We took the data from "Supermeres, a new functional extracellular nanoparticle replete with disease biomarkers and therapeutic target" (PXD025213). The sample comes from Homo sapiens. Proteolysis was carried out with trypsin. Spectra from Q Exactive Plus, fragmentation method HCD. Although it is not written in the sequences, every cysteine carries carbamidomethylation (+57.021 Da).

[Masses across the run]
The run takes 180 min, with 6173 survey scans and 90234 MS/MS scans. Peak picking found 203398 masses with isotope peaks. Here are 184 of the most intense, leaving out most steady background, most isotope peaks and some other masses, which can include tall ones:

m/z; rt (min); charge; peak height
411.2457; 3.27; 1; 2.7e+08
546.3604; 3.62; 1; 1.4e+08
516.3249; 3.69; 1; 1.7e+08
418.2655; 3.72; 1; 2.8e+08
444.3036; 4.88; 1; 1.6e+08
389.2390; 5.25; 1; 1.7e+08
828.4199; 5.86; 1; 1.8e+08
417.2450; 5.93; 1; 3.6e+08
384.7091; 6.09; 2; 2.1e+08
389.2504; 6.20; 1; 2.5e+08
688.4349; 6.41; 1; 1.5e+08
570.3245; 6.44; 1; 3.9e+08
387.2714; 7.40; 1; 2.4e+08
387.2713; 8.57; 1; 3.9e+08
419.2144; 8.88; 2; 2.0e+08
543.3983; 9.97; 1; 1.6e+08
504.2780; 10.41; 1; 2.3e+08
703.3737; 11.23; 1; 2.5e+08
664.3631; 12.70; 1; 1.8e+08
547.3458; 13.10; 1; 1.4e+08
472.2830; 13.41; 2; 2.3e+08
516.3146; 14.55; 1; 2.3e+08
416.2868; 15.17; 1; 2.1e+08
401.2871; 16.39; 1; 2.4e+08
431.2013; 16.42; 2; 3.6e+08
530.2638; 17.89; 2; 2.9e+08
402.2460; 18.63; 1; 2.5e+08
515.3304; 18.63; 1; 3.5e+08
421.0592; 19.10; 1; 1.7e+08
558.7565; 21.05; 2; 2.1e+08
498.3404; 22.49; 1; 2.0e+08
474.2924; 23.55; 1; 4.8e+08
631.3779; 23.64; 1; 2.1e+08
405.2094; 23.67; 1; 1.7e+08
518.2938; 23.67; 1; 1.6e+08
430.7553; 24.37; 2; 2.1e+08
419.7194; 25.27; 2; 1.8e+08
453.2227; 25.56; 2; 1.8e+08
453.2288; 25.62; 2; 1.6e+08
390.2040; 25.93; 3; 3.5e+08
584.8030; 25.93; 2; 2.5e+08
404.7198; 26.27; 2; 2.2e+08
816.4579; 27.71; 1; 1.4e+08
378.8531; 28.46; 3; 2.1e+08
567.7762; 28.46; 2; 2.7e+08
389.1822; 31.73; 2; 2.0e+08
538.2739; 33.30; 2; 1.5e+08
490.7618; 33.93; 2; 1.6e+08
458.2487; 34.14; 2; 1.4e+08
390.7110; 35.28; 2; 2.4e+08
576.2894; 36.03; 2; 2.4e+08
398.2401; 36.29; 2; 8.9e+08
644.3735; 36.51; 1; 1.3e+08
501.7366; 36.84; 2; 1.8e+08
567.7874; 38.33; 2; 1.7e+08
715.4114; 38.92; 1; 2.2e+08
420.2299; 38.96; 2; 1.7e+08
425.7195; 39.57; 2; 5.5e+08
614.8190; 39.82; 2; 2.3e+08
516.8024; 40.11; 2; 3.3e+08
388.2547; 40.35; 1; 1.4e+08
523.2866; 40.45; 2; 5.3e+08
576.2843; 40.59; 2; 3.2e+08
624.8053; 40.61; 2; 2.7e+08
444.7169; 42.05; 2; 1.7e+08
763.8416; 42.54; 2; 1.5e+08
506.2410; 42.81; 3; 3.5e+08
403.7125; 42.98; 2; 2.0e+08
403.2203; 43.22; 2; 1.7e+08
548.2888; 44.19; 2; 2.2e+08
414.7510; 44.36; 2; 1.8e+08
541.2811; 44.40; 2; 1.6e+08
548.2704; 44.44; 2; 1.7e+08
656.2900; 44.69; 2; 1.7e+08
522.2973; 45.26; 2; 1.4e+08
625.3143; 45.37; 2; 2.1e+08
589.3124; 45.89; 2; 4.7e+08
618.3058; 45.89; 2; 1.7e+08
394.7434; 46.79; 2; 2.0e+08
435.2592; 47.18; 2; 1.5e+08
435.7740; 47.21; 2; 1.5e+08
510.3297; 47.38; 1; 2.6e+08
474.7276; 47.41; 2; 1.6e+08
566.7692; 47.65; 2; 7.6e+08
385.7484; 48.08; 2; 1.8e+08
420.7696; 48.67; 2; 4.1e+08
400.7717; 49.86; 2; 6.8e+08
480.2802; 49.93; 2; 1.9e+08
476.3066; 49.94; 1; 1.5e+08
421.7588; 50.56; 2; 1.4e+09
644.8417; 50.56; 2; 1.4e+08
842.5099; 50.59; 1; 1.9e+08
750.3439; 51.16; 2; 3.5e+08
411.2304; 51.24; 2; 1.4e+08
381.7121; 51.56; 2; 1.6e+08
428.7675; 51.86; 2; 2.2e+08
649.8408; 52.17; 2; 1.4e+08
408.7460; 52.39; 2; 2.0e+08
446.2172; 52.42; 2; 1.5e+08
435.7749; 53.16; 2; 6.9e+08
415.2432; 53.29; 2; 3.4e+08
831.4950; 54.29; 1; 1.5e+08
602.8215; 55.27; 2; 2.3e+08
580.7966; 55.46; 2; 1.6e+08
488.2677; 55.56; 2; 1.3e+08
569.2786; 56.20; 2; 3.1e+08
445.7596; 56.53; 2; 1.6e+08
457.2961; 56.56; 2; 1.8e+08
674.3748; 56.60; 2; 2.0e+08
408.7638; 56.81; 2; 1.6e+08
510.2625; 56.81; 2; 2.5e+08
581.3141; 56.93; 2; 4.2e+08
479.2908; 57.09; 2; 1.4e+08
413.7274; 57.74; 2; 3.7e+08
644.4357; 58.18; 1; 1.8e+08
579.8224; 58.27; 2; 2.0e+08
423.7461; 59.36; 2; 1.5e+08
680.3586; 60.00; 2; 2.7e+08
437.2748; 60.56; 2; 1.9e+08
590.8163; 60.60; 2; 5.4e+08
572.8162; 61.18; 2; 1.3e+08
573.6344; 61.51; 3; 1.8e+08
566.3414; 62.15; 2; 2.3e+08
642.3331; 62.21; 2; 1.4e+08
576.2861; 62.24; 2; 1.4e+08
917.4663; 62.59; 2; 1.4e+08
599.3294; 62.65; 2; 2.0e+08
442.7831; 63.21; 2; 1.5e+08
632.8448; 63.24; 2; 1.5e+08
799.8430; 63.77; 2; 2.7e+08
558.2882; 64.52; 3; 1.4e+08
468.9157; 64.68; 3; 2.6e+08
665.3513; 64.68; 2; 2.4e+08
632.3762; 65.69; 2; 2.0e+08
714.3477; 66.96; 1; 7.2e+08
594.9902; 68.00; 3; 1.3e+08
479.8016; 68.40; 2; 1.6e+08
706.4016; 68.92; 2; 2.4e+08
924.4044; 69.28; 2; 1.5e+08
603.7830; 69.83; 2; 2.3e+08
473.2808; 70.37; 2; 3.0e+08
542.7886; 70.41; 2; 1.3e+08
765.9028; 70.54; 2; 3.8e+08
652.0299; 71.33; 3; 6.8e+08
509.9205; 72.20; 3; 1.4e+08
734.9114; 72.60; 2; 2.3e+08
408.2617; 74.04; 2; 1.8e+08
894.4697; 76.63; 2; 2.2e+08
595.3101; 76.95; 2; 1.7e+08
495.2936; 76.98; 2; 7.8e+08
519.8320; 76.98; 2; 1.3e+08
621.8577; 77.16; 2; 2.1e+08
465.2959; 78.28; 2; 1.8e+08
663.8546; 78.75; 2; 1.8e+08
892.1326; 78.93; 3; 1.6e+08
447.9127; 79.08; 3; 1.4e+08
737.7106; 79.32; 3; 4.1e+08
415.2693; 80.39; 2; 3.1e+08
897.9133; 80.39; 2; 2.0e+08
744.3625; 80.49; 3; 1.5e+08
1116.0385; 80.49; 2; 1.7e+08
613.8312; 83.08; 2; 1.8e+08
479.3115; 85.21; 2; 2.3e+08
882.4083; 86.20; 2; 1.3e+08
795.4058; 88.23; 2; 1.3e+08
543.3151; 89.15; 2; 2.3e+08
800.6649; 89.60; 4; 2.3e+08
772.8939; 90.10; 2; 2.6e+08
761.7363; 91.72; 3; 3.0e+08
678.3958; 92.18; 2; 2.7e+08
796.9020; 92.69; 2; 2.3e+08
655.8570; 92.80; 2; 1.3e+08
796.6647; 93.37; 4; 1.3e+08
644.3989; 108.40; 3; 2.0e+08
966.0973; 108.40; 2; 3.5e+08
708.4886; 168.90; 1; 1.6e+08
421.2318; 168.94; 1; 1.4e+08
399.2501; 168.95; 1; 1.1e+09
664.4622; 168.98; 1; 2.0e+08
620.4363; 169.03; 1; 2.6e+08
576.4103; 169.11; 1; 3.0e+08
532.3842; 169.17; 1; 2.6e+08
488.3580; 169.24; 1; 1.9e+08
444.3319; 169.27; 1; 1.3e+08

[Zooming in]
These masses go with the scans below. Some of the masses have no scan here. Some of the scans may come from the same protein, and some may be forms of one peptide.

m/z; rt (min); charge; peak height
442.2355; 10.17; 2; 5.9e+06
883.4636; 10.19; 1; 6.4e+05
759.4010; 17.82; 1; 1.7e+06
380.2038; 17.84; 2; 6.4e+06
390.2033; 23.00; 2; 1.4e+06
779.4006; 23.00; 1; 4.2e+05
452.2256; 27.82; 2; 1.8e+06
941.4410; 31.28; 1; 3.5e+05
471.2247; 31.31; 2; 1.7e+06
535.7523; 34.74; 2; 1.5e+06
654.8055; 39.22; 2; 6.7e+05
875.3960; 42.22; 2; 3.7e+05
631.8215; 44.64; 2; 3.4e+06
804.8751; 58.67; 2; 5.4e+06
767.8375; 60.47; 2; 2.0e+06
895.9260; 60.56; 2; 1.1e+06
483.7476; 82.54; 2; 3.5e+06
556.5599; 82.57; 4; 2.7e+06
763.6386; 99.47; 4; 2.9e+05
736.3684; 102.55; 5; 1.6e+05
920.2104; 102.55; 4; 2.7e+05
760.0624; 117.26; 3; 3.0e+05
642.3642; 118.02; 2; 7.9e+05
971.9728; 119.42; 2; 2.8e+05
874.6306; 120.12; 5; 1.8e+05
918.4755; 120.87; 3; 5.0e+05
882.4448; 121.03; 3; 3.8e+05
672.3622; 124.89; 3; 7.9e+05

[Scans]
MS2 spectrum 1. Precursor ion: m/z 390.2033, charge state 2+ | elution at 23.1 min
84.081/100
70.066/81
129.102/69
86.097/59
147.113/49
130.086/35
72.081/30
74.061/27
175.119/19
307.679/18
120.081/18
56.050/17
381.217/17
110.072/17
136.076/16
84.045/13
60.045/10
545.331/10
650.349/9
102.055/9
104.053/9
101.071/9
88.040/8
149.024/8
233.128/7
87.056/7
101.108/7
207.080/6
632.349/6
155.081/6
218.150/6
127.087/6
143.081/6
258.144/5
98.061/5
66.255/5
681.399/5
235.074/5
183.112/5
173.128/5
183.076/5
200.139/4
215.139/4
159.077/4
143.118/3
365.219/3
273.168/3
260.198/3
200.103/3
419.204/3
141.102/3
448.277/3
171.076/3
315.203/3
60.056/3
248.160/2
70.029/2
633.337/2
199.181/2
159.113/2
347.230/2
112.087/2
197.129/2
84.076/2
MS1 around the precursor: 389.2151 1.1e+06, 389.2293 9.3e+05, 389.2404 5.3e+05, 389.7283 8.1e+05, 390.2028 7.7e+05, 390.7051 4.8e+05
Fragment ions: 147.113 [y_1]; 260.198 [y_2]; 347.230 [y_3]; 448.277 [y_4]; 545.331 [y_5]; 273.168 [y_5++]; 235.074 [b_2]; 129.102 [y_1-H2O]; 130.086 [y_1-NH3]; 307.679 [y_6-H2O++]; 171.076 [b_2-CH4SO]; 207.080 [a_2]; 60.045 [S immonium]; 70.066 [P immonium]; 74.061 [T immonium]; 84.081 [K-NH3 immonium]; 86.097 [L/I immonium]; 101.108 [K immonium]; 104.053 [M immonium]
Top candidate: M(ox)SPTSLK - 0.99

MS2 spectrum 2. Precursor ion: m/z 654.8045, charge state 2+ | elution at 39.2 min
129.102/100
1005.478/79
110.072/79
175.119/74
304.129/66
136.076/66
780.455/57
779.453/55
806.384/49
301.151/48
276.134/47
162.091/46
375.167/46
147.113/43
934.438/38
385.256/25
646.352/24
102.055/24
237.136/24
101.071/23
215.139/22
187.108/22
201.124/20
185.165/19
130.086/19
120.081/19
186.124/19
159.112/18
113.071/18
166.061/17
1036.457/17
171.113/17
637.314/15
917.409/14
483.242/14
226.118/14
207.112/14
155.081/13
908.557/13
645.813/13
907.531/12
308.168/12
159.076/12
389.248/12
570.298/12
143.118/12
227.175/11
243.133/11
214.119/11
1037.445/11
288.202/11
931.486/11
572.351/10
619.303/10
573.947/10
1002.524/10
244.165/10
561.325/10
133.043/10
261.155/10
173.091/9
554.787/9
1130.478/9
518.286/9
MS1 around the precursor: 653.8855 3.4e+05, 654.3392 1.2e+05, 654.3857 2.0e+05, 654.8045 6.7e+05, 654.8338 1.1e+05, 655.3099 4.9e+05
Fragment ions: 175.119 [y_1]; 288.202 [y_2]; 389.248 [y_3]; 646.352 [y_5]; 806.384 [y_6]; 934.438 [y_7]; 1005.478 [y_8]; 304.129 [b_2]; 375.167 [b_3]; 917.409 [y_7-NH3]; 162.091 [a_1]; 276.134 [a_2]; 101.071 [Q immonium]; 102.055 [E immonium]; 133.043 [C(cam) immonium]; 136.076 [Y immonium]
Top candidate: (+26)-YNAQCQETIR - 0.85; or anything else - 0.15

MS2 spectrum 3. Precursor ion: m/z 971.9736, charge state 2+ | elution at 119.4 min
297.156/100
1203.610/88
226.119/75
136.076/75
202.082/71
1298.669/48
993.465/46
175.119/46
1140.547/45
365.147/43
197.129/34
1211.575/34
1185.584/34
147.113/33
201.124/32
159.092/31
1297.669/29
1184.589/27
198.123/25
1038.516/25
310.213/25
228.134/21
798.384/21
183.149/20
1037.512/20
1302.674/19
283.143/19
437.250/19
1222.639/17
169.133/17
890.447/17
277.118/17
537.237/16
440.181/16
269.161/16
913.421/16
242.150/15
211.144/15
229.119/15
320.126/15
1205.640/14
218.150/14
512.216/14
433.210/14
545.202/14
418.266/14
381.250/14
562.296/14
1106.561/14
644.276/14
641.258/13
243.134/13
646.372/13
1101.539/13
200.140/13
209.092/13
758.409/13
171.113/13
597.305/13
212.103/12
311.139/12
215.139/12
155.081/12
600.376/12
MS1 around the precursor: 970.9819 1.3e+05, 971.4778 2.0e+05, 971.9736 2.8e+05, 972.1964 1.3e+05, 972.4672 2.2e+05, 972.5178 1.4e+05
Fragment ions: 147.113 [y_1]; 993.465 [y_7]; 1106.561 [y_8]; 1203.610 [y_9]; 1302.674 [y_10]; 202.082 [b_2]; 365.147 [b_3]; 512.216 [b_4]; 641.258 [b_5]; 310.213 [VPL internal]; 440.181 [YFE internal]; 537.237 [PYFE internal]; 136.076 [Y immonium]
Top candidate: SNYFEVPLPYFEYFK - 0.99

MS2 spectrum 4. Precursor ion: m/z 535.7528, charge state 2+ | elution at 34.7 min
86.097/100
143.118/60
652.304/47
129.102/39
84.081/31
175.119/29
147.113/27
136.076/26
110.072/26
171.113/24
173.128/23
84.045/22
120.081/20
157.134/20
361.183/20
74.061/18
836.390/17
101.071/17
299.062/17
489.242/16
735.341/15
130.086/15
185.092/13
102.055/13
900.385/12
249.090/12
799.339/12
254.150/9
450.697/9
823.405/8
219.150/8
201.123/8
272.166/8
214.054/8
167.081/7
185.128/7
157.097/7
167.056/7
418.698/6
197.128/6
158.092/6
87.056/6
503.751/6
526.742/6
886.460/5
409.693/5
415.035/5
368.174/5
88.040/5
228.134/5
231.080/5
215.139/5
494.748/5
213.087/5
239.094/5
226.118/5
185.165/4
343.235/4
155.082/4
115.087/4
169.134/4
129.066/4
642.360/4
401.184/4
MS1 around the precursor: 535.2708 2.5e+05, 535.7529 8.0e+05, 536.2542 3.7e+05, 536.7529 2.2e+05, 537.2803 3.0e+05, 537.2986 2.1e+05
Fragment ions: 175.119 [y_1]; 361.183 [y_3]; 489.242 [y_4]; 652.304 [y_5]; 799.339 [y_6]; 900.385 [y_7]; 450.697 [y_7++]; 171.113 [b_2]; 158.092 [y_1-NH3]; 735.341 [y_6-CH4SO]; 836.390 [y_7-CH4SO]; 418.698 [y_7-CH4SO++]; 254.150 [b_3-H2O]; 401.184 [b_4-H2O]; 143.118 [a_2]; 503.751 [prec-CH4SO++]; 526.742 [prec-H2O++]; 197.128 [LT-H2O internal]; 215.139 [LT internal]; 231.080 [TM(ox)-H2O internal]; 249.090 [TM(ox) internal]; 74.061 [T immonium]; 84.045 [E-H2O immonium]; 86.097 [L/I immonium]; 101.071 [Q immonium]; 102.055 [E immonium]; 136.076 [Y immonium]
Top candidate: GLTM(ox)YQGER - 0.99

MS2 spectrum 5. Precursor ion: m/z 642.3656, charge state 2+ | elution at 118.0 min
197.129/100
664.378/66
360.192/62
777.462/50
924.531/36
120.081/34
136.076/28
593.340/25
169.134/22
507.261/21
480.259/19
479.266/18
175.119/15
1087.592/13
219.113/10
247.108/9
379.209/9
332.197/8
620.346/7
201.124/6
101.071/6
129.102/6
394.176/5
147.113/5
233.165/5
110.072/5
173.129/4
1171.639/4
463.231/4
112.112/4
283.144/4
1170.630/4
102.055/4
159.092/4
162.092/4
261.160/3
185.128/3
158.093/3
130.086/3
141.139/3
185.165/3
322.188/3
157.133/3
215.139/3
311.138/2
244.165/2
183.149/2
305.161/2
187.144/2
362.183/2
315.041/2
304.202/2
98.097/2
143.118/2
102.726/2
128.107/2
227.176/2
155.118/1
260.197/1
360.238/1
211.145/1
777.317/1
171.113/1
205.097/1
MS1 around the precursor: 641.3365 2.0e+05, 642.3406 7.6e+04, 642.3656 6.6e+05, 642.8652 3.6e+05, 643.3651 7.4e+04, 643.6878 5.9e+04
Fragment ions: 175.119 [y_1]; 322.188 [y_2]; 379.209 [y_3]; 480.259 [y_4]; 593.340 [y_5]; 664.378 [y_6]; 777.462 [y_7]; 924.531 [y_8]; 1087.592 [y_9]; 197.129 [b_2]; 360.192 [b_3]; 507.261 [b_4]; 620.346 [b_5]; 158.093 [y_1-NH3]; 305.161 [y_2-NH3]; 362.183 [y_3-NH3]; 463.231 [y_4-NH3]; 112.112 [a_1]; 169.134 [a_2]; 332.197 [a_3]; 479.266 [a_4]; 157.133 [LA-CO internal]; 185.128 [LA internal]; 187.144 [LT-CO internal]; 205.097 [GF internal]; 215.139 [LT internal]; 233.165 [FL-CO internal]; 261.160 [FL internal]; 283.144 [YF-CO internal]; 311.138 [YF internal]; 120.081 [F immonium]; 136.076 [Y immonium]
Top candidate: (+26)-LGYFLALTGFR - 0.85; or anything else - 0.15

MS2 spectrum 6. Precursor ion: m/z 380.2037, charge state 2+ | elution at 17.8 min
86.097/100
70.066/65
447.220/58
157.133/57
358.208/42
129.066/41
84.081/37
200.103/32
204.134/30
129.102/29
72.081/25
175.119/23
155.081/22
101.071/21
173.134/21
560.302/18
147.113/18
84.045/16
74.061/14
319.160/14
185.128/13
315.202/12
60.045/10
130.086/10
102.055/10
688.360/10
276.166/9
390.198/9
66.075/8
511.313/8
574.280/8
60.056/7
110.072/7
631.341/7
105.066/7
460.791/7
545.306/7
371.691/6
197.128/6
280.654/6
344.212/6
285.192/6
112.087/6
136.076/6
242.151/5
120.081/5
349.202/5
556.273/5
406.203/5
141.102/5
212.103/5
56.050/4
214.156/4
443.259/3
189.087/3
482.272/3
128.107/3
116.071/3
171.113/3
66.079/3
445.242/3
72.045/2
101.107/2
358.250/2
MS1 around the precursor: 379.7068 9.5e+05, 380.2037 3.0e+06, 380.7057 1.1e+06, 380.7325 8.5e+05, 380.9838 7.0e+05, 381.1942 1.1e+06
Fragment ions: 147.113 [y_1]; 204.134 [y_2]; 319.160 [y_3]; 390.198 [y_4]; 447.220 [y_5]; 560.302 [y_6]; 280.654 [y_6++]; 631.341 [y_7]; 688.360 [y_8]; 129.066 [b_2]; 200.103 [b_3]; 556.273 [b_7]; 129.102 [y_1-H2O]; 130.086 [y_1-NH3]; 101.071 [a_2]; 371.691 [prec-NH3++]; 157.133 [AL-CO internal]; 171.113 [LG internal]; 185.128 [AL internal]; 242.151 [GAL internal]; 84.081 [K-NH3 immonium]; 86.097 [L/I immonium]; 101.107 [K immonium]
Top candidate: AGALGADGK - 0.99

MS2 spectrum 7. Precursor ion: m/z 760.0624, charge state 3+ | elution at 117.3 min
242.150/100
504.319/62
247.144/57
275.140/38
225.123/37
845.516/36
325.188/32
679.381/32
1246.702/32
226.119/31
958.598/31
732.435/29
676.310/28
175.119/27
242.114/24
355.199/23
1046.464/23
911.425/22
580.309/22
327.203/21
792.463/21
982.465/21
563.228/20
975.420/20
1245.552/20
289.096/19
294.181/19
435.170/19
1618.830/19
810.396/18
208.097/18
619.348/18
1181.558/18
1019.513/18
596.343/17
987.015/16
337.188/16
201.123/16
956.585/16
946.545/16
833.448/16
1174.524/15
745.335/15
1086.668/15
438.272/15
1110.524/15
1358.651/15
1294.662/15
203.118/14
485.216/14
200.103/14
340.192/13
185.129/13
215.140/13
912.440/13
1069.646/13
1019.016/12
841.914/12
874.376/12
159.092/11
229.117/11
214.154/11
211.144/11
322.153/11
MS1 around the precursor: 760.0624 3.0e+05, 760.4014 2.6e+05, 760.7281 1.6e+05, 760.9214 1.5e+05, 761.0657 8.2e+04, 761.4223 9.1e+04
Fragment ions: 175.119 [y_1]; 322.153 [y_2]; 485.216 [y_3]; 745.335 [y_5]; 874.376 [y_6]; 975.420 [y_7]; 1046.464 [y_8]; 1174.524 [y_9]; 1245.552 [y_10]; 1358.651 [y_11]; 841.914 [y_14++]; 1019.016 [y_18++]; 242.150 [b_2]; 596.343 [b_6]; 911.425 [y_7-CH4SO]; 982.465 [y_8-CH4SO]; 1110.524 [y_9-CH4SO]; 1181.558 [y_10-CH4SO]; 1618.830 [y_14-CH4SO]; 987.015 [y_18-CH4SO++]; 225.123 [b_2-NH3]; 214.154 [a_2]; 242.114 [PGS internal]; 325.188 [PQV internal]; 355.199 [PGSL internal]; 438.272 [LPQV internal]; 580.309 [PGSLPQ internal]; 1019.513 [y_18++ iso1]
Top candidate: LQPGSLPQVLAQATEM(ox)LYM(ox)R - 0.99

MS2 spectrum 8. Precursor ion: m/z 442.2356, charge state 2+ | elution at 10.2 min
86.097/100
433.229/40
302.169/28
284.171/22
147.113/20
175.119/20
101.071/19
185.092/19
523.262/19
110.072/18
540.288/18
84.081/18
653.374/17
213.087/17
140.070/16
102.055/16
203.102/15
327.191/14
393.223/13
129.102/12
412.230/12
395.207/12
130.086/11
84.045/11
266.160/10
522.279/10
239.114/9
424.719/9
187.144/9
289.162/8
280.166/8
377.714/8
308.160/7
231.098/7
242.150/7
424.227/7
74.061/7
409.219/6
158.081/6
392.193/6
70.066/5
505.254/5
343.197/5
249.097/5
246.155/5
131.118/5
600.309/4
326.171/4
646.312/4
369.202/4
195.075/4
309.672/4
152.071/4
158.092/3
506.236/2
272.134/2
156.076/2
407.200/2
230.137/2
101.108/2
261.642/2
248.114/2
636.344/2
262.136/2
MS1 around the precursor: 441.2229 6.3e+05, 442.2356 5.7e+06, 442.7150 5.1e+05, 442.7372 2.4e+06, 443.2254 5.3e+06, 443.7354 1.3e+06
Fragment ions: 147.113 [y_1]; 284.171 [y_2]; 412.230 [y_3]; 540.288 [y_4]; 653.374 [y_5]; 327.191 [y_5++]; 377.714 [y_6++]; 231.098 [b_2]; 129.102 [y_1-H2O]; 130.086 [y_1-NH3]; 266.160 [y_2-H2O]; 395.207 [y_3-NH3]; 522.279 [y_4-H2O]; 523.262 [y_4-NH3]; 262.136 [y_4-NH3++]; 636.344 [y_5-NH3]; 369.202 [y_6-NH3++]; 213.087 [b_2-H2O]; 326.171 [b_3-H2O]; 102.055 [a_1]; 203.102 [a_2]; 433.229 [prec-H2O++]; 242.150 [LQ internal]; 343.197 [TLQ internal]; 74.061 [T immonium]; 84.045 [E-H2O immonium]; 84.081 [K-NH3 immonium]; 86.097 [L/I immonium]; 101.071 [Q immonium]; 101.108 [K immonium]; 110.072 [H immonium]
Top candidate: ETLQQHK - 0.99

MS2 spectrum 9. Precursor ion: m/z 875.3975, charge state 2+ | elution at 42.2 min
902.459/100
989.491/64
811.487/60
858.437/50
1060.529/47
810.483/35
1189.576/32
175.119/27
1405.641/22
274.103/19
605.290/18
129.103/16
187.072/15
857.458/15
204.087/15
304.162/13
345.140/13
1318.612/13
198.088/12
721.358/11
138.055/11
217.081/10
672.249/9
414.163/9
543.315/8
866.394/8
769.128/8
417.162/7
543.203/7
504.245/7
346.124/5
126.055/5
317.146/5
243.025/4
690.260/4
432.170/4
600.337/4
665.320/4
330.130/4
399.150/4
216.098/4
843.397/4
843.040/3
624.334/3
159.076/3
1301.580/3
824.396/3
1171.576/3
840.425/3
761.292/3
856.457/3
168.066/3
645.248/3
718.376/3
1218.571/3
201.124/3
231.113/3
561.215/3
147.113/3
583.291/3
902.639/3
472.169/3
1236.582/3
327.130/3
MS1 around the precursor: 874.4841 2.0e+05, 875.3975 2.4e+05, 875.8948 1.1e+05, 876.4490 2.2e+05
Fragment ions: 175.119 [y_1]; 304.162 [y_2]; 504.245 [y_4]; 605.290 [y_5]; 718.376 [y_6]; 902.459 [y_8]; 989.491 [y_9]; 1060.529 [y_10]; 1189.576 [y_11]; 1318.612 [y_12]; 1405.641 [y_13]; 159.076 [b_2]; 216.098 [b_3]; 345.140 [b_4]; 432.170 [b_5]; 561.215 [b_6]; 690.260 [b_7]; 761.292 [b_8]; 1301.580 [y_12-NH3]; 198.088 [b_3-H2O]; 327.130 [b_4-H2O]; 414.163 [b_5-H2O]; 543.203 [b_6-H2O]; 672.249 [b_7-H2O]; 317.146 [a_4]; 866.394 [prec-H2O++]; 187.072 [GE internal]; 201.124 [SL internal]; 217.081 [ES internal]; 274.103 [SGE internal]; 330.130 [EEA internal]; 346.124 [ESE internal]; 417.162 [SEEA internal]
Top candidate: ASGESEEASPSLTAEER - 0.99

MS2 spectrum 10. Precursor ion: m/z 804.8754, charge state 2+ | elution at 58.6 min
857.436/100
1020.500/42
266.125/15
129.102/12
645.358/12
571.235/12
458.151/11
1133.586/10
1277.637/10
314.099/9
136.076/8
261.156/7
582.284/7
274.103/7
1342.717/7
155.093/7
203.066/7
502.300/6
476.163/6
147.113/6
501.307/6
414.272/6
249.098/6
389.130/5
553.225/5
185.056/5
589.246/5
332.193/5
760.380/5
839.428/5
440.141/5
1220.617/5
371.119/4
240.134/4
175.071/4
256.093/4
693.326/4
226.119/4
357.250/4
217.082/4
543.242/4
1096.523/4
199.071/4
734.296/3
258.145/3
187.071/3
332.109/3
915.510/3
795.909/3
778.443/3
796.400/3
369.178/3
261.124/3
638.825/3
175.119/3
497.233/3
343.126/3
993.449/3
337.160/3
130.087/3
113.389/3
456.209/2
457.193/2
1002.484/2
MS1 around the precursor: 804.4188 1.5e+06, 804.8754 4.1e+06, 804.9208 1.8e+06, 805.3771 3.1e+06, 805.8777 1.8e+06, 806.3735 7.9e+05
Fragment ions: 147.113 [y_1]; 357.250 [y_3]; 414.272 [y_4]; 501.307 [y_5]; 645.358 [y_7]; 760.380 [y_8]; 857.436 [y_9]; 1020.500 [y_10]; 1133.586 [y_11]; 1220.617 [y_12]; 1277.637 [y_13]; 203.066 [b_2]; 332.109 [b_3]; 389.130 [b_4]; 476.163 [b_5]; 589.246 [b_6]; 129.102 [y_1-H2O]; 130.087 [y_1-NH3]; 839.428 [y_9-H2O]; 1002.484 [y_10-H2O]; 185.056 [b_2-H2O]; 314.099 [b_3-H2O]; 371.119 [b_4-H2O]; 458.151 [b_5-H2O]; 571.235 [b_6-H2O]; 734.296 [b_7-H2O]; 175.071 [a_2]; 187.071 [EG internal]; 199.071 [SE-H2O internal]; 217.082 [SE internal]; 240.134 [GSL-H2O internal]; 256.093 [SEG-H2O internal]; 258.145 [GSL internal]; 261.124 [YP internal]; 274.103 [SEG internal]; 136.076 [Y immonium]
Top candidate: DSEGSLYPDGSSGPLK - 0.99
Apparently also in the isolation window: HQAQIDHYLGLANK, charge 2, m/z 804.42; its peaks: 261.156 [y_2]; 266.125 [b_2]; 332.193 [y_3]; 337.160 [b_3]; 502.300 [y_5]; 778.443 [y_7]; 915.510 [y_8]; 993.449 [b_8]; 1342.717 [y_12]

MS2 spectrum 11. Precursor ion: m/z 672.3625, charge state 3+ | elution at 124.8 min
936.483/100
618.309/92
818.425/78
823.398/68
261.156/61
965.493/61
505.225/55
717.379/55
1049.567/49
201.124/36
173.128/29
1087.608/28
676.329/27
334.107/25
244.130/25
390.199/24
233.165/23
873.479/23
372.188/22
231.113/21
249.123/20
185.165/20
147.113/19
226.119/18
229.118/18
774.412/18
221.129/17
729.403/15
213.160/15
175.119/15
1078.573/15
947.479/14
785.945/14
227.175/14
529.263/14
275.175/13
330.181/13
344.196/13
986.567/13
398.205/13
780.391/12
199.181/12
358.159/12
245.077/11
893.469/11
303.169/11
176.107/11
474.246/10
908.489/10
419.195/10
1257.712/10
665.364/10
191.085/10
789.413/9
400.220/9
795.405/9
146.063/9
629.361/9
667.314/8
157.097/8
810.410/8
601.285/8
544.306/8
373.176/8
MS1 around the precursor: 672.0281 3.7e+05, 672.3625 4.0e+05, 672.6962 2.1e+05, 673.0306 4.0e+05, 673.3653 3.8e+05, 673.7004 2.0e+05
Fragment ions: 147.113 [y_1]; 261.156 [y_2]; 390.199 [y_3]; 505.225 [y_4]; 618.309 [y_5]; 717.379 [y_6]; 818.425 [y_7]; 965.493 [y_8]; 1078.573 [y_9]; 157.097 [b_2]; 400.220 [b_4]; 529.263 [b_5]; 676.329 [b_6]; 823.398 [b_7]; 936.483 [b_8]; 1049.567 [b_9]; 372.188 [y_3-H2O]; 601.285 [y_5-NH3]; 947.479 [y_8-H2O]; 474.246 [y_8-H2O++]; 244.130 [a_3]; 795.405 [a_7]; 908.489 [a_8]; 173.128 [TV-CO internal]; 185.165 [VL-CO internal]; 199.181 [LL-CO internal]; 201.124 [TV internal]; 213.160 [VL internal]; 221.129 [FT-CO internal]; 227.175 [LL internal]; 229.118 [LD internal]; 231.113 [FT-H2O internal]; 245.077 [DE internal]; 249.123 [FT internal]; 358.159 [LDE internal]
Top candidate: GVDKEFFLLFTVLDENK via the M+1 peak - 0.99

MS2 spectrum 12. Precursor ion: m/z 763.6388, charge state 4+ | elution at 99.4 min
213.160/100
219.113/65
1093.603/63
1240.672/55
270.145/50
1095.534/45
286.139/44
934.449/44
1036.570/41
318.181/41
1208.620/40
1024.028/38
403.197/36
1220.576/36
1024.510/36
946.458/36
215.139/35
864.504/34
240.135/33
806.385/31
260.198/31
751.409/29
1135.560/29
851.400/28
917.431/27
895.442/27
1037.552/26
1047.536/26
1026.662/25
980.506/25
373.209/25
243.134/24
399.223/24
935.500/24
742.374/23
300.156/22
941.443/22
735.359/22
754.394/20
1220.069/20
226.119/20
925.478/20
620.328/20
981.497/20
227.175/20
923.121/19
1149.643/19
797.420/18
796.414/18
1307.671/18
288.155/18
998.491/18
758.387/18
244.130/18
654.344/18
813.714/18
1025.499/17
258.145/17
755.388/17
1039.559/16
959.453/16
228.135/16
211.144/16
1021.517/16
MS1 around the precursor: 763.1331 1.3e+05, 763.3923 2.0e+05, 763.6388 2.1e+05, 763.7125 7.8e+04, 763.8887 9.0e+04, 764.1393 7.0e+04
Fragment ions: 620.328 [y_5]; 735.359 [y_6]; 806.385 [y_7]; 934.449 [y_8]; 1047.536 [y_9]; 941.443 [y_16++]; 1220.069 [y_21++]; 813.714 [y_21+++]; 851.400 [y_22+++]; 946.458 [y_25+++]; 213.160 [b_2]; 399.223 [b_4]; 258.145 [y_2-H2O]; 917.431 [y_8-NH3]; 1037.552 [b_10-H2O]; 286.139 [ADV internal]; 300.156 [LAD internal]; 1220.576 [y_21++ iso1]
Top candidate: VLADVLGYSHLSLEDFDQIQADKESEK via the M+2 peak - 0.90

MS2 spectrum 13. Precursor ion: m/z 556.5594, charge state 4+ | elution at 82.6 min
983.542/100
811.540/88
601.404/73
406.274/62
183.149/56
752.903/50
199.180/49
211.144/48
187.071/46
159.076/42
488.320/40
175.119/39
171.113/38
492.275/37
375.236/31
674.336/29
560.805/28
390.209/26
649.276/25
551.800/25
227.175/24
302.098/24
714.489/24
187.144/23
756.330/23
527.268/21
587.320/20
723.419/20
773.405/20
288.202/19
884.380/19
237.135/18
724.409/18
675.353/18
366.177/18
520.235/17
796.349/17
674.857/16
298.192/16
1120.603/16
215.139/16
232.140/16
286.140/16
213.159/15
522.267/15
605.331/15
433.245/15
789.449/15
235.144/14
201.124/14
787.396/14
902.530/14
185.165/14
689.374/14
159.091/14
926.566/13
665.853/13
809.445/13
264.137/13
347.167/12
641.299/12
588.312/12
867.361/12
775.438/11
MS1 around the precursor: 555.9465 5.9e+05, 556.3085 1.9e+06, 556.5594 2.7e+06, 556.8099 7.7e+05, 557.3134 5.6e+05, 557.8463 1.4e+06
Fragment ions: 175.119 [y_1]; 605.331 [y_5]; 773.405 [y_7]; 983.542 [y_9]; 492.275 [y_9++]; 227.175 [b_2]; 587.320 [y_5-H2O]; 199.180 [a_2]; 551.800 [prec-H2O++++]; 159.091 [W immonium]
Top candidate: LLPSIEEAWSLPIPAELTSR via the M+1 peak - 0.45; or anything else - 0.55

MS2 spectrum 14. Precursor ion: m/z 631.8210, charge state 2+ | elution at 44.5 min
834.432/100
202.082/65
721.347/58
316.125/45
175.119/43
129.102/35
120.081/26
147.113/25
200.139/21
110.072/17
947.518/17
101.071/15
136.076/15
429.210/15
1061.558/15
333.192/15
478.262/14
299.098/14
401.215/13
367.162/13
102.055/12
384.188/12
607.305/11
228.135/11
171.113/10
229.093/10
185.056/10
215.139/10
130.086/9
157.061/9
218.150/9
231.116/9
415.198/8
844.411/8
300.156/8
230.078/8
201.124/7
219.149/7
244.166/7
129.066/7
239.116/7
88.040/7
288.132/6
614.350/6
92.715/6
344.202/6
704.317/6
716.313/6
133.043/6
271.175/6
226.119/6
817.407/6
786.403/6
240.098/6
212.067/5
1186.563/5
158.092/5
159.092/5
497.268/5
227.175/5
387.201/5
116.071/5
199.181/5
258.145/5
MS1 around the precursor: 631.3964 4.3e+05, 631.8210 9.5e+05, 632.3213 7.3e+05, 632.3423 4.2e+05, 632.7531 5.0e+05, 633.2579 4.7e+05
Fragment ions: 175.119 [y_1]; 478.262 [y_4]; 607.305 [y_5]; 721.347 [y_6]; 834.432 [y_7]; 947.518 [y_8]; 1061.558 [y_9]; 202.082 [b_2]; 316.125 [b_3]; 429.210 [b_4]; 158.092 [y_1-NH3]; 704.317 [y_6-NH3]; 817.407 [y_7-NH3]; 185.056 [b_2-NH3]; 299.098 [b_3-NH3]; 288.132 [a_3]; 401.215 [a_4]; 199.181 [II-CO internal]; 200.139 [NI-CO internal]; 227.175 [II internal]; 228.135 [NI internal]; 229.093 [NN internal]; 102.055 [E immonium]
Top candidate: SNNIINETTTR - 0.99

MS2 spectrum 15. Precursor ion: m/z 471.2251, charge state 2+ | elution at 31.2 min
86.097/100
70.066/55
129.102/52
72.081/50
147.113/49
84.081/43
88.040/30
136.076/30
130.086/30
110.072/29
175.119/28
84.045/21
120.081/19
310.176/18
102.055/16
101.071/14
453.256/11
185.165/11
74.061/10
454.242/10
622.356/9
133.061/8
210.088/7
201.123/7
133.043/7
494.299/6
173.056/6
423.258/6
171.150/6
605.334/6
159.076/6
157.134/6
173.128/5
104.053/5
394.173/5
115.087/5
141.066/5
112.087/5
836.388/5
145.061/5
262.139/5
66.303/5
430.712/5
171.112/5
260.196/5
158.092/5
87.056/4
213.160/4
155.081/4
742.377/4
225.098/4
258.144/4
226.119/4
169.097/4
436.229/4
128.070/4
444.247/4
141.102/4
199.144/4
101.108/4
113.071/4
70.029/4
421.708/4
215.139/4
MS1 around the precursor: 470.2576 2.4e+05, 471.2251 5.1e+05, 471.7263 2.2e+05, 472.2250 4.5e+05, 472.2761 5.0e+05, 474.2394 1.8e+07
Fragment ions: 147.113 [y_1]; 310.176 [y_2]; 423.258 [y_3]; 494.299 [y_4]; 622.356 [y_5]; 173.056 [b_2]; 129.102 [y_1-H2O]; 130.086 [y_1-NH3]; 605.334 [y_5-NH3]; 88.040 [a_1]; 145.061 [a_2]; 84.045 [Q-NH3 immonium]; 84.081 [K-NH3 immonium]; 86.097 [L/I immonium]; 101.071 [Q immonium]; 101.108 [K immonium]; 104.053 [M immonium]; 136.076 [Y immonium]
Top candidate: DGM(ox)QALYK - 0.99

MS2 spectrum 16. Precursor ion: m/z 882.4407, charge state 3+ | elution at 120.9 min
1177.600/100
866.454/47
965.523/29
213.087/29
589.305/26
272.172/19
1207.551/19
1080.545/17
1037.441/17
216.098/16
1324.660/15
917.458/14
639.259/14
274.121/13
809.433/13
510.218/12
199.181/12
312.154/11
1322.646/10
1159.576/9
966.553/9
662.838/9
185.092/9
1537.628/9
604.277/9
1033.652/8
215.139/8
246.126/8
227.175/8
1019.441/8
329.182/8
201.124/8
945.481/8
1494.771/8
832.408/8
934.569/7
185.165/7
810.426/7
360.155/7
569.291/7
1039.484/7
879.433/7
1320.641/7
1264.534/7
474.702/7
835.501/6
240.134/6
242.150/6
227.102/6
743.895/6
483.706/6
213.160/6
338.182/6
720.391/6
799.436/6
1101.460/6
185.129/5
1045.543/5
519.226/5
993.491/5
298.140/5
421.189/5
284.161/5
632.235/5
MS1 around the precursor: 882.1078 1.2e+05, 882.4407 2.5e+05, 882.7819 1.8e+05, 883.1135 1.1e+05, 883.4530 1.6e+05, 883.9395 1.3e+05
Fragment ions: 272.172 [y_2]; 809.433 [y_7]; 866.454 [y_8]; 965.523 [y_9]; 1080.545 [y_10]; 1177.600 [y_11]; 589.305 [y_11++]; 1324.660 [y_12]; 662.838 [y_12++]; 1494.771 [y_14]; 274.121 [b_2]; 421.189 [b_3]; 639.259 [b_5]; 1037.441 [b_9]; 1207.551 [b_11]; 1320.641 [b_12]; 1159.576 [y_11-H2O]; 1019.441 [b_9-H2O]; 246.126 [a_2]; 1322.646 [prec++]; 185.092 [PD-CO internal]; 185.129 [AI internal]; 213.087 [PD internal]; 227.102 [PE internal]; 242.150 [AIG internal]; 312.154 [PDV internal]; 360.155 [FPD internal]; 569.291 [PETAIG internal]
Top candidate: CLFAM(ox)PETAIGLFPDVGGGYFLPR via the M+1 peak - 0.99

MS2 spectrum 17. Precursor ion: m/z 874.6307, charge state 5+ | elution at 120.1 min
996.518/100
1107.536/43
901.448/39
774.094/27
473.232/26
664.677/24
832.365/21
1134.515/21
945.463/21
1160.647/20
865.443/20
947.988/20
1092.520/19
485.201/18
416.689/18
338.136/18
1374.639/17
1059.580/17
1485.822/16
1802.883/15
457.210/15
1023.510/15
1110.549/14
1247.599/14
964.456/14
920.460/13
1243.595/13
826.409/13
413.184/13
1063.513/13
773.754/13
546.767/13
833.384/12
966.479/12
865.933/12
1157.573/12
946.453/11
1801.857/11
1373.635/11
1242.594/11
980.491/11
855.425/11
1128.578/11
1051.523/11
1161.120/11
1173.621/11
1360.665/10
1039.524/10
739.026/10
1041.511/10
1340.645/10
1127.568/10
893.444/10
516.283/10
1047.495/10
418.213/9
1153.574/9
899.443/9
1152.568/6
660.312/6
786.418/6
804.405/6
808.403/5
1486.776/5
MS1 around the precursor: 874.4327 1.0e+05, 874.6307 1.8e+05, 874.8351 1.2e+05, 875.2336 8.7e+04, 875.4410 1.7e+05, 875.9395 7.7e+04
Fragment ions: 1134.515 [y_9]; 1247.599 [y_10]; 901.448 [y_15++]; 1107.536 [y_18++]; 832.365 [b_8]; 416.689 [b_8++]; 945.463 [b_9]; 473.232 [b_9++]; 1092.520 [b_10]; 546.767 [b_10++]; 804.405 [b_15++]; 1242.594 [b_12-H2O]; 1243.595 [b_12-NH3]; 946.453 [b_18-NH3++]; 413.184 [PWE internal]; 516.283 [PATFV internal]
Top candidate: GHHTDVANIFPATFVTAEM(ox)VPWEPGTWLISCQVNSHFR via the M+1 peak - 0.90

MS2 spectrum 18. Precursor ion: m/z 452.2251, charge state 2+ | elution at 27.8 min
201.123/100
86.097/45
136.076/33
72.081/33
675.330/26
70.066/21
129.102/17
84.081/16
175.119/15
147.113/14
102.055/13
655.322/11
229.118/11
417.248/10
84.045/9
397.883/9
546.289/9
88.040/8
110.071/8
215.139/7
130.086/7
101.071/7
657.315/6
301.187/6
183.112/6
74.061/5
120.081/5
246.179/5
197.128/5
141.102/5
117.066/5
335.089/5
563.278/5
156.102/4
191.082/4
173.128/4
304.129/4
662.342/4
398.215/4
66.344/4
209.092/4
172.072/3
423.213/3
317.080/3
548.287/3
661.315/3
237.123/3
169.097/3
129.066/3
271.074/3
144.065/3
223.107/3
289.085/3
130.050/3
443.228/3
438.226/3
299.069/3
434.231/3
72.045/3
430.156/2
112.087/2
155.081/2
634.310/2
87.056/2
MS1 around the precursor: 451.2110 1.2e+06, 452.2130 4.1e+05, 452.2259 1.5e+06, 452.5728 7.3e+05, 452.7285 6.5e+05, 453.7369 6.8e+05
Fragment ions: 147.113 [y_1]; 246.179 [y_2]; 417.248 [y_4]; 546.289 [y_5]; 675.330 [y_6]; 229.118 [b_2]; 129.102 [y_1-H2O]; 130.086 [y_1-NH3]; 657.315 [y_6-H2O]; 88.040 [a_1]; 201.123 [a_2]; 172.072 [GN internal]; 430.156 [EEGN internal]; 72.081 [V immonium]; 84.045 [E-H2O immonium]; 84.081 [K-NH3 immonium]; 86.097 [L/I immonium]; 87.056 [N immonium]; 102.055 [E immonium]
Top candidate: DIEEGNVK - 0.98

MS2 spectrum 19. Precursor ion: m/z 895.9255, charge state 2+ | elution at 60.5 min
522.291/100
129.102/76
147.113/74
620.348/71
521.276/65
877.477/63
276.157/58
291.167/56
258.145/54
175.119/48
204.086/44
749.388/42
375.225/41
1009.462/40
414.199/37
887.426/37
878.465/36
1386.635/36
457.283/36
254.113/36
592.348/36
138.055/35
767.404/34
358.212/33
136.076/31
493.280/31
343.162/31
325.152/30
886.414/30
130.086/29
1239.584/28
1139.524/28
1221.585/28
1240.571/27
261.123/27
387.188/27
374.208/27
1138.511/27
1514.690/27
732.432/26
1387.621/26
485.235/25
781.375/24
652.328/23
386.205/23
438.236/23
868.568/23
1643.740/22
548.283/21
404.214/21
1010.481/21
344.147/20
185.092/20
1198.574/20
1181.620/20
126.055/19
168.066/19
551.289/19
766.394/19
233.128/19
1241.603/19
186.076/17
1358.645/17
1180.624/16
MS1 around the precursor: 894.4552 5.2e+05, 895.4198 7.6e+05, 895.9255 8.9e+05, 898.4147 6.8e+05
Fragment ions: 147.113 [y_1]; 276.157 [y_2]; 404.214 [y_3]; 551.289 [y_4]; 652.328 [y_5]; 781.375 [y_6]; 548.283 [b_4]; 766.394 [b_6]; 1009.462 [b_8]; 1138.511 [b_9]; 1239.584 [b_10]; 1386.635 [b_11]; 1514.690 [b_12]; 1643.740 [b_13]; 129.102 [y_1-H2O]; 130.086 [y_1-NH3]; 258.145 [y_2-H2O]; 386.205 [y_3-H2O]; 387.188 [y_3-NH3]; 1358.645 [a_11]; 886.414 [prec-H2O++]; 136.076 [Y immonium]; 767.404 [b_6 iso1]; 1139.524 [b_9 iso1]
Top candidate: VRYEAFQDETFQEK via the M+1 peak - 0.99

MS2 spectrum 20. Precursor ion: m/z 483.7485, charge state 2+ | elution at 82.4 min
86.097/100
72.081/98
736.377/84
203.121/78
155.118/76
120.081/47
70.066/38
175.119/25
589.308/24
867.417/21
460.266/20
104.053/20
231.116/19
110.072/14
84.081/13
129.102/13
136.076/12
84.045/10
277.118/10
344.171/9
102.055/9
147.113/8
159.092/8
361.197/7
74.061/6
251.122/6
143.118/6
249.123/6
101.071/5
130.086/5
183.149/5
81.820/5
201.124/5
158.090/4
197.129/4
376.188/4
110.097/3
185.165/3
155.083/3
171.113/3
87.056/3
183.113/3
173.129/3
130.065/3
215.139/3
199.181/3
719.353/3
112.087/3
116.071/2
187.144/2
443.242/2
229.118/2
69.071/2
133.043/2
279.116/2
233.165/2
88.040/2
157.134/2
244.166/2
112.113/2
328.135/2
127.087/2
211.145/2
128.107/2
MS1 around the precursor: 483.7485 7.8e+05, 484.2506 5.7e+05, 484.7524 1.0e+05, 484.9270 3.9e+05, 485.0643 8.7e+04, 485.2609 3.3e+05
Fragment ions: 175.119 [y_1]; 361.197 [y_2]; 460.266 [y_3]; 589.308 [y_4]; 736.377 [y_5]; 867.417 [y_6]; 231.116 [b_2]; 158.090 [y_1-NH3]; 344.171 [y_2-NH3]; 443.242 [y_3-NH3]; 719.353 [y_5-NH3]; 203.121 [a_2]; 201.124 [EV-CO internal]; 229.118 [EV internal]; 249.123 [FE-CO internal]; 251.122 [MF-CO internal]; 277.118 [FE internal]; 279.116 [MF internal]; 376.188 [FEV internal]; 72.081 [V immonium]; 84.045 [E-H2O immonium]; 102.055 [E immonium]; 104.053 [M immonium]; 112.087 [R-NH3 immonium]; 120.081 [F immonium]; 159.092 [W immonium]
Top candidate: VMFEVWR - 0.99

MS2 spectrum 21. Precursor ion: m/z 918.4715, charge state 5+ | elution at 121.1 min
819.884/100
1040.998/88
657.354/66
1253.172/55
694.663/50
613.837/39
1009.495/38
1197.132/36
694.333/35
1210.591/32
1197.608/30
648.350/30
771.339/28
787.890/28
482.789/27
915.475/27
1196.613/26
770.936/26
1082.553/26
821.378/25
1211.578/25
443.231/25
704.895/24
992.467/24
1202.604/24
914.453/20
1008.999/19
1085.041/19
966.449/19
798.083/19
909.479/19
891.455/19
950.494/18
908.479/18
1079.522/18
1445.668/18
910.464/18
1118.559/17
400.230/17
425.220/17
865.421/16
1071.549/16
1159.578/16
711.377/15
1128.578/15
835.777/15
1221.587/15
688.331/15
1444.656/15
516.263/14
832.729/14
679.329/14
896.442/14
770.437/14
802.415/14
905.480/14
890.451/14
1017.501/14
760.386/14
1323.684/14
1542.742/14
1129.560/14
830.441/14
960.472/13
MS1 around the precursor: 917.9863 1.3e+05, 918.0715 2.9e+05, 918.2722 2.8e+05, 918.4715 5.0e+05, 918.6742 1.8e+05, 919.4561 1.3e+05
Fragment ions: 516.263 [y_4]; 679.329 [y_5]; 865.421 [y_7]; 1444.656 [y_12]; 819.884 [y_14++]; 992.467 [y_17++]; 1040.998 [y_18++]; 694.333 [y_18+++]; 890.451 [y_38^5]; 482.789 [b_8++]; 613.837 [b_10++]; 657.354 [b_11++]; 770.437 [b_13++]; 950.494 [b_16++]; 1196.613 [b_20++]; 798.083 [b_20+++]; 1253.172 [b_21++]; 835.777 [b_21+++]; 1202.604 [b_31+++]; 960.472 [y_17-CH4SO++]; 1008.999 [y_18-CH4SO++]; 648.350 [b_11-H2O++]; 704.895 [b_12-H2O++]; 914.453 [prec-NH3^5]; 443.231 [PPFT internal]; 694.663 [y_18+++ iso1]; 770.936 [b_13++ iso1]; 1009.495 [y_18-CH4SO++ iso1]; 1445.668 [y_12 iso1]
Top candidate: HILRPYLAFDSILCEALQHNLPPFTPPPHTEDSVYPM(ox)PR via the M+3 peak - 0.90

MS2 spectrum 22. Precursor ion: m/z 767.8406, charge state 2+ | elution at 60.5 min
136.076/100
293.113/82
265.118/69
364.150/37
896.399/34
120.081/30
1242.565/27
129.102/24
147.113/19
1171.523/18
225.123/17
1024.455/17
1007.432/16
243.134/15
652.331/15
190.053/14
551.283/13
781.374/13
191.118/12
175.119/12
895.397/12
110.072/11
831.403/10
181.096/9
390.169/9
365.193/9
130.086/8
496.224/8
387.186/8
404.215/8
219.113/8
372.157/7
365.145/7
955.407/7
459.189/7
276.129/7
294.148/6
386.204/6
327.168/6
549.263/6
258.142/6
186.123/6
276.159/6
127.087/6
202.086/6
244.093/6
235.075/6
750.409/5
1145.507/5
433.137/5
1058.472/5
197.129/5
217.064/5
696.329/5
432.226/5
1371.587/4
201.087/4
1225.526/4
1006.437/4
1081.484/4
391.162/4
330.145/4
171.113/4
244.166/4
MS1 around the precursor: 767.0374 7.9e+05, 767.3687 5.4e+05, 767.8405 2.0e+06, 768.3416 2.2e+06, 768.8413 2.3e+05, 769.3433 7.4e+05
Fragment ions: 147.113 [y_1]; 404.215 [y_3]; 551.283 [y_4]; 652.331 [y_5]; 781.374 [y_6]; 896.399 [y_7]; 1024.455 [y_8]; 1171.523 [y_9]; 1242.565 [y_10]; 293.113 [b_2]; 364.150 [b_3]; 129.102 [y_1-H2O]; 130.086 [y_1-NH3]; 258.142 [y_2-H2O]; 386.204 [y_3-H2O]; 387.186 [y_3-NH3]; 1007.432 [y_8-NH3]; 265.118 [a_2]; 191.118 [AF-CO internal]; 201.087 [EA internal]; 219.113 [AF internal]; 244.093 [QD internal]; 391.162 [FQD internal]; 120.081 [F immonium]; 136.076 [Y immonium]
Top candidate: YEAFQDETFQEK - 0.99

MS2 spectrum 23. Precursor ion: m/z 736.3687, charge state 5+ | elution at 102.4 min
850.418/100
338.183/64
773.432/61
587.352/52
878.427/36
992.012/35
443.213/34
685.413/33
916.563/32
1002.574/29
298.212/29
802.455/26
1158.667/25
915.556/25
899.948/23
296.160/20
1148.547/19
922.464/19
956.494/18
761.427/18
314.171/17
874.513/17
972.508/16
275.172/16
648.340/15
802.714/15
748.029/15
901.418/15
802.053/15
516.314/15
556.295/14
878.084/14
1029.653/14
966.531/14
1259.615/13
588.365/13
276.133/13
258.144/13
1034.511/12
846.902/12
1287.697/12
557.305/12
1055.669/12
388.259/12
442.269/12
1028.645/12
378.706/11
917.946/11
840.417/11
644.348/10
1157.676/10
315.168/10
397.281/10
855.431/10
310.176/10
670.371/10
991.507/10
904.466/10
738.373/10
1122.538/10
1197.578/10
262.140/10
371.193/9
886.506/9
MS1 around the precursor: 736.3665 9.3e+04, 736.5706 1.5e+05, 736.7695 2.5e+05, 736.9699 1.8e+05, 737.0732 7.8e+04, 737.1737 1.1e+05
Fragment ions: 275.172 [y_2]; 388.259 [y_3]; 516.314 [y_4]; 587.352 [y_5]; 773.432 [y_6]; 886.506 [y_7]; 338.183 [b_3]; 992.012 [b_17++]; 802.053 [b_20+++]; 878.084 [b_22+++]; 258.144 [y_2-NH3]; 378.706 [y_6-NH3++]; 904.466 [b_8-H2O]; 315.168 [ADK internal]
Top candidate: THVPM(ox)LQVWTADKPHPQEEYLDCLWAQIQK - 0.90

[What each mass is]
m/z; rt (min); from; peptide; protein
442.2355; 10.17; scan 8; ETLQQHK; HSP90B1 (or a close relative)
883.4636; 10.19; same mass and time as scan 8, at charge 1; ETLQQHK; HSP90B1 (or a close relative)
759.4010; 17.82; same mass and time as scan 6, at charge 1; AGALGADGK; HEPH
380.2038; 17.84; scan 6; AGALGADGK; HEPH
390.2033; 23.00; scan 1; M(ox)SPTSLK; HIBCH
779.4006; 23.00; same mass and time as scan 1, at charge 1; M(ox)SPTSLK; HIBCH
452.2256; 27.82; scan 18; DIEEGNVK; HEPH
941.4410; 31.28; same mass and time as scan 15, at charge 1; DGM(ox)QALYK; HEPH
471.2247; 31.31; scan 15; DGM(ox)QALYK; HEPH
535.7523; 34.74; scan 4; GLTM(ox)YQGER; HEPH
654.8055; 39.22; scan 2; (+26)-YNAQCQETIR; MDK
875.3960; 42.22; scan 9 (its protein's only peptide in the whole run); ASGESEEASPSLTAEER; KDM6A (rests on one peptide)
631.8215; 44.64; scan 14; SNNIINETTTR; SMC4
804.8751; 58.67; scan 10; DSEGSLYPDGSSGPLK; HEPH
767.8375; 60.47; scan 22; YEAFQDETFQEK; HEPH
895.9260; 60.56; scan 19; VRYEAFQDETFQEK via the M+1 peak; HEPH
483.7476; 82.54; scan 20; VMFEVWR; NCBP1
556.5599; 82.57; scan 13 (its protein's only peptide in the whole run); LLPSIEEAWSLPIPAELTSR via the M+1 peak (only a guess); KDM6A (or a close relative), if the peptide is right (rests on one peptide)
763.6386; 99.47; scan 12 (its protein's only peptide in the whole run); VLADVLGYSHLSLEDFDQIQADKESEK via the M+2 peak; MACC1 (rests on one peptide)
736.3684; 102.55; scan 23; THVPM(ox)LQVWTADKPHPQEEYLDCLWAQIQK; NCBP1
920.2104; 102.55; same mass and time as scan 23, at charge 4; THVPM(ox)LQVWTADKPHPQEEYLDCLWAQIQK; NCBP1
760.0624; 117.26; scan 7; LQPGSLPQVLAQATEM(ox)LYM(ox)R; NCBP1
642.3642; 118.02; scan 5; (+26)-LGYFLALTGFR; HIBCH
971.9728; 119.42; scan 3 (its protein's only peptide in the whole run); SNYFEVPLPYFEYFK; DTX3L (rests on one peptide)
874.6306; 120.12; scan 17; GHHTDVANIFPATFVTAEM(ox)VPWEPGTWLISCQVNSHFR via the M+1 peak; HEPH
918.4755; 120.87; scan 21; HILRPYLAFDSILCEALQHNLPPFTPPPHTEDSVYPM(ox)PR via the M+3 peak; NCBP1
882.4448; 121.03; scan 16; CLFAM(ox)PETAIGLFPDVGGGYFLPR via the M+1 peak; HIBCH
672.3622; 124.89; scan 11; GVDKEFFLLFTVLDENK via the M+1 peak; HEPH

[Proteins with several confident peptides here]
- Scans 1, 5 and 16: 3 peptides of 3-hydroxyisobutyryl-CoA hydrolase, mitochondrial (HIBCH, Q6NVY1). These scans cover residues 163-186, 191-201 and 302-308 of its 386 residues.
- Scans 4, 6, 10, 11, 15, 17, 18, 19 and 22: 9 peptides of Hephaestin (HEPH, Q9BQS7). These scans cover residues 135-150, 317-362, 431-444, 562-570, 573-589, 977-985 and 1087-1094 of its 1158 residues.
- Scans 7, 20, 21 and 23: 4 peptides of Nuclear cap-binding protein subunit 1 (NCBP1, Q09161). These scans cover residues 209-238, 248-286, 382-401 and 589-595 of its 790 residues.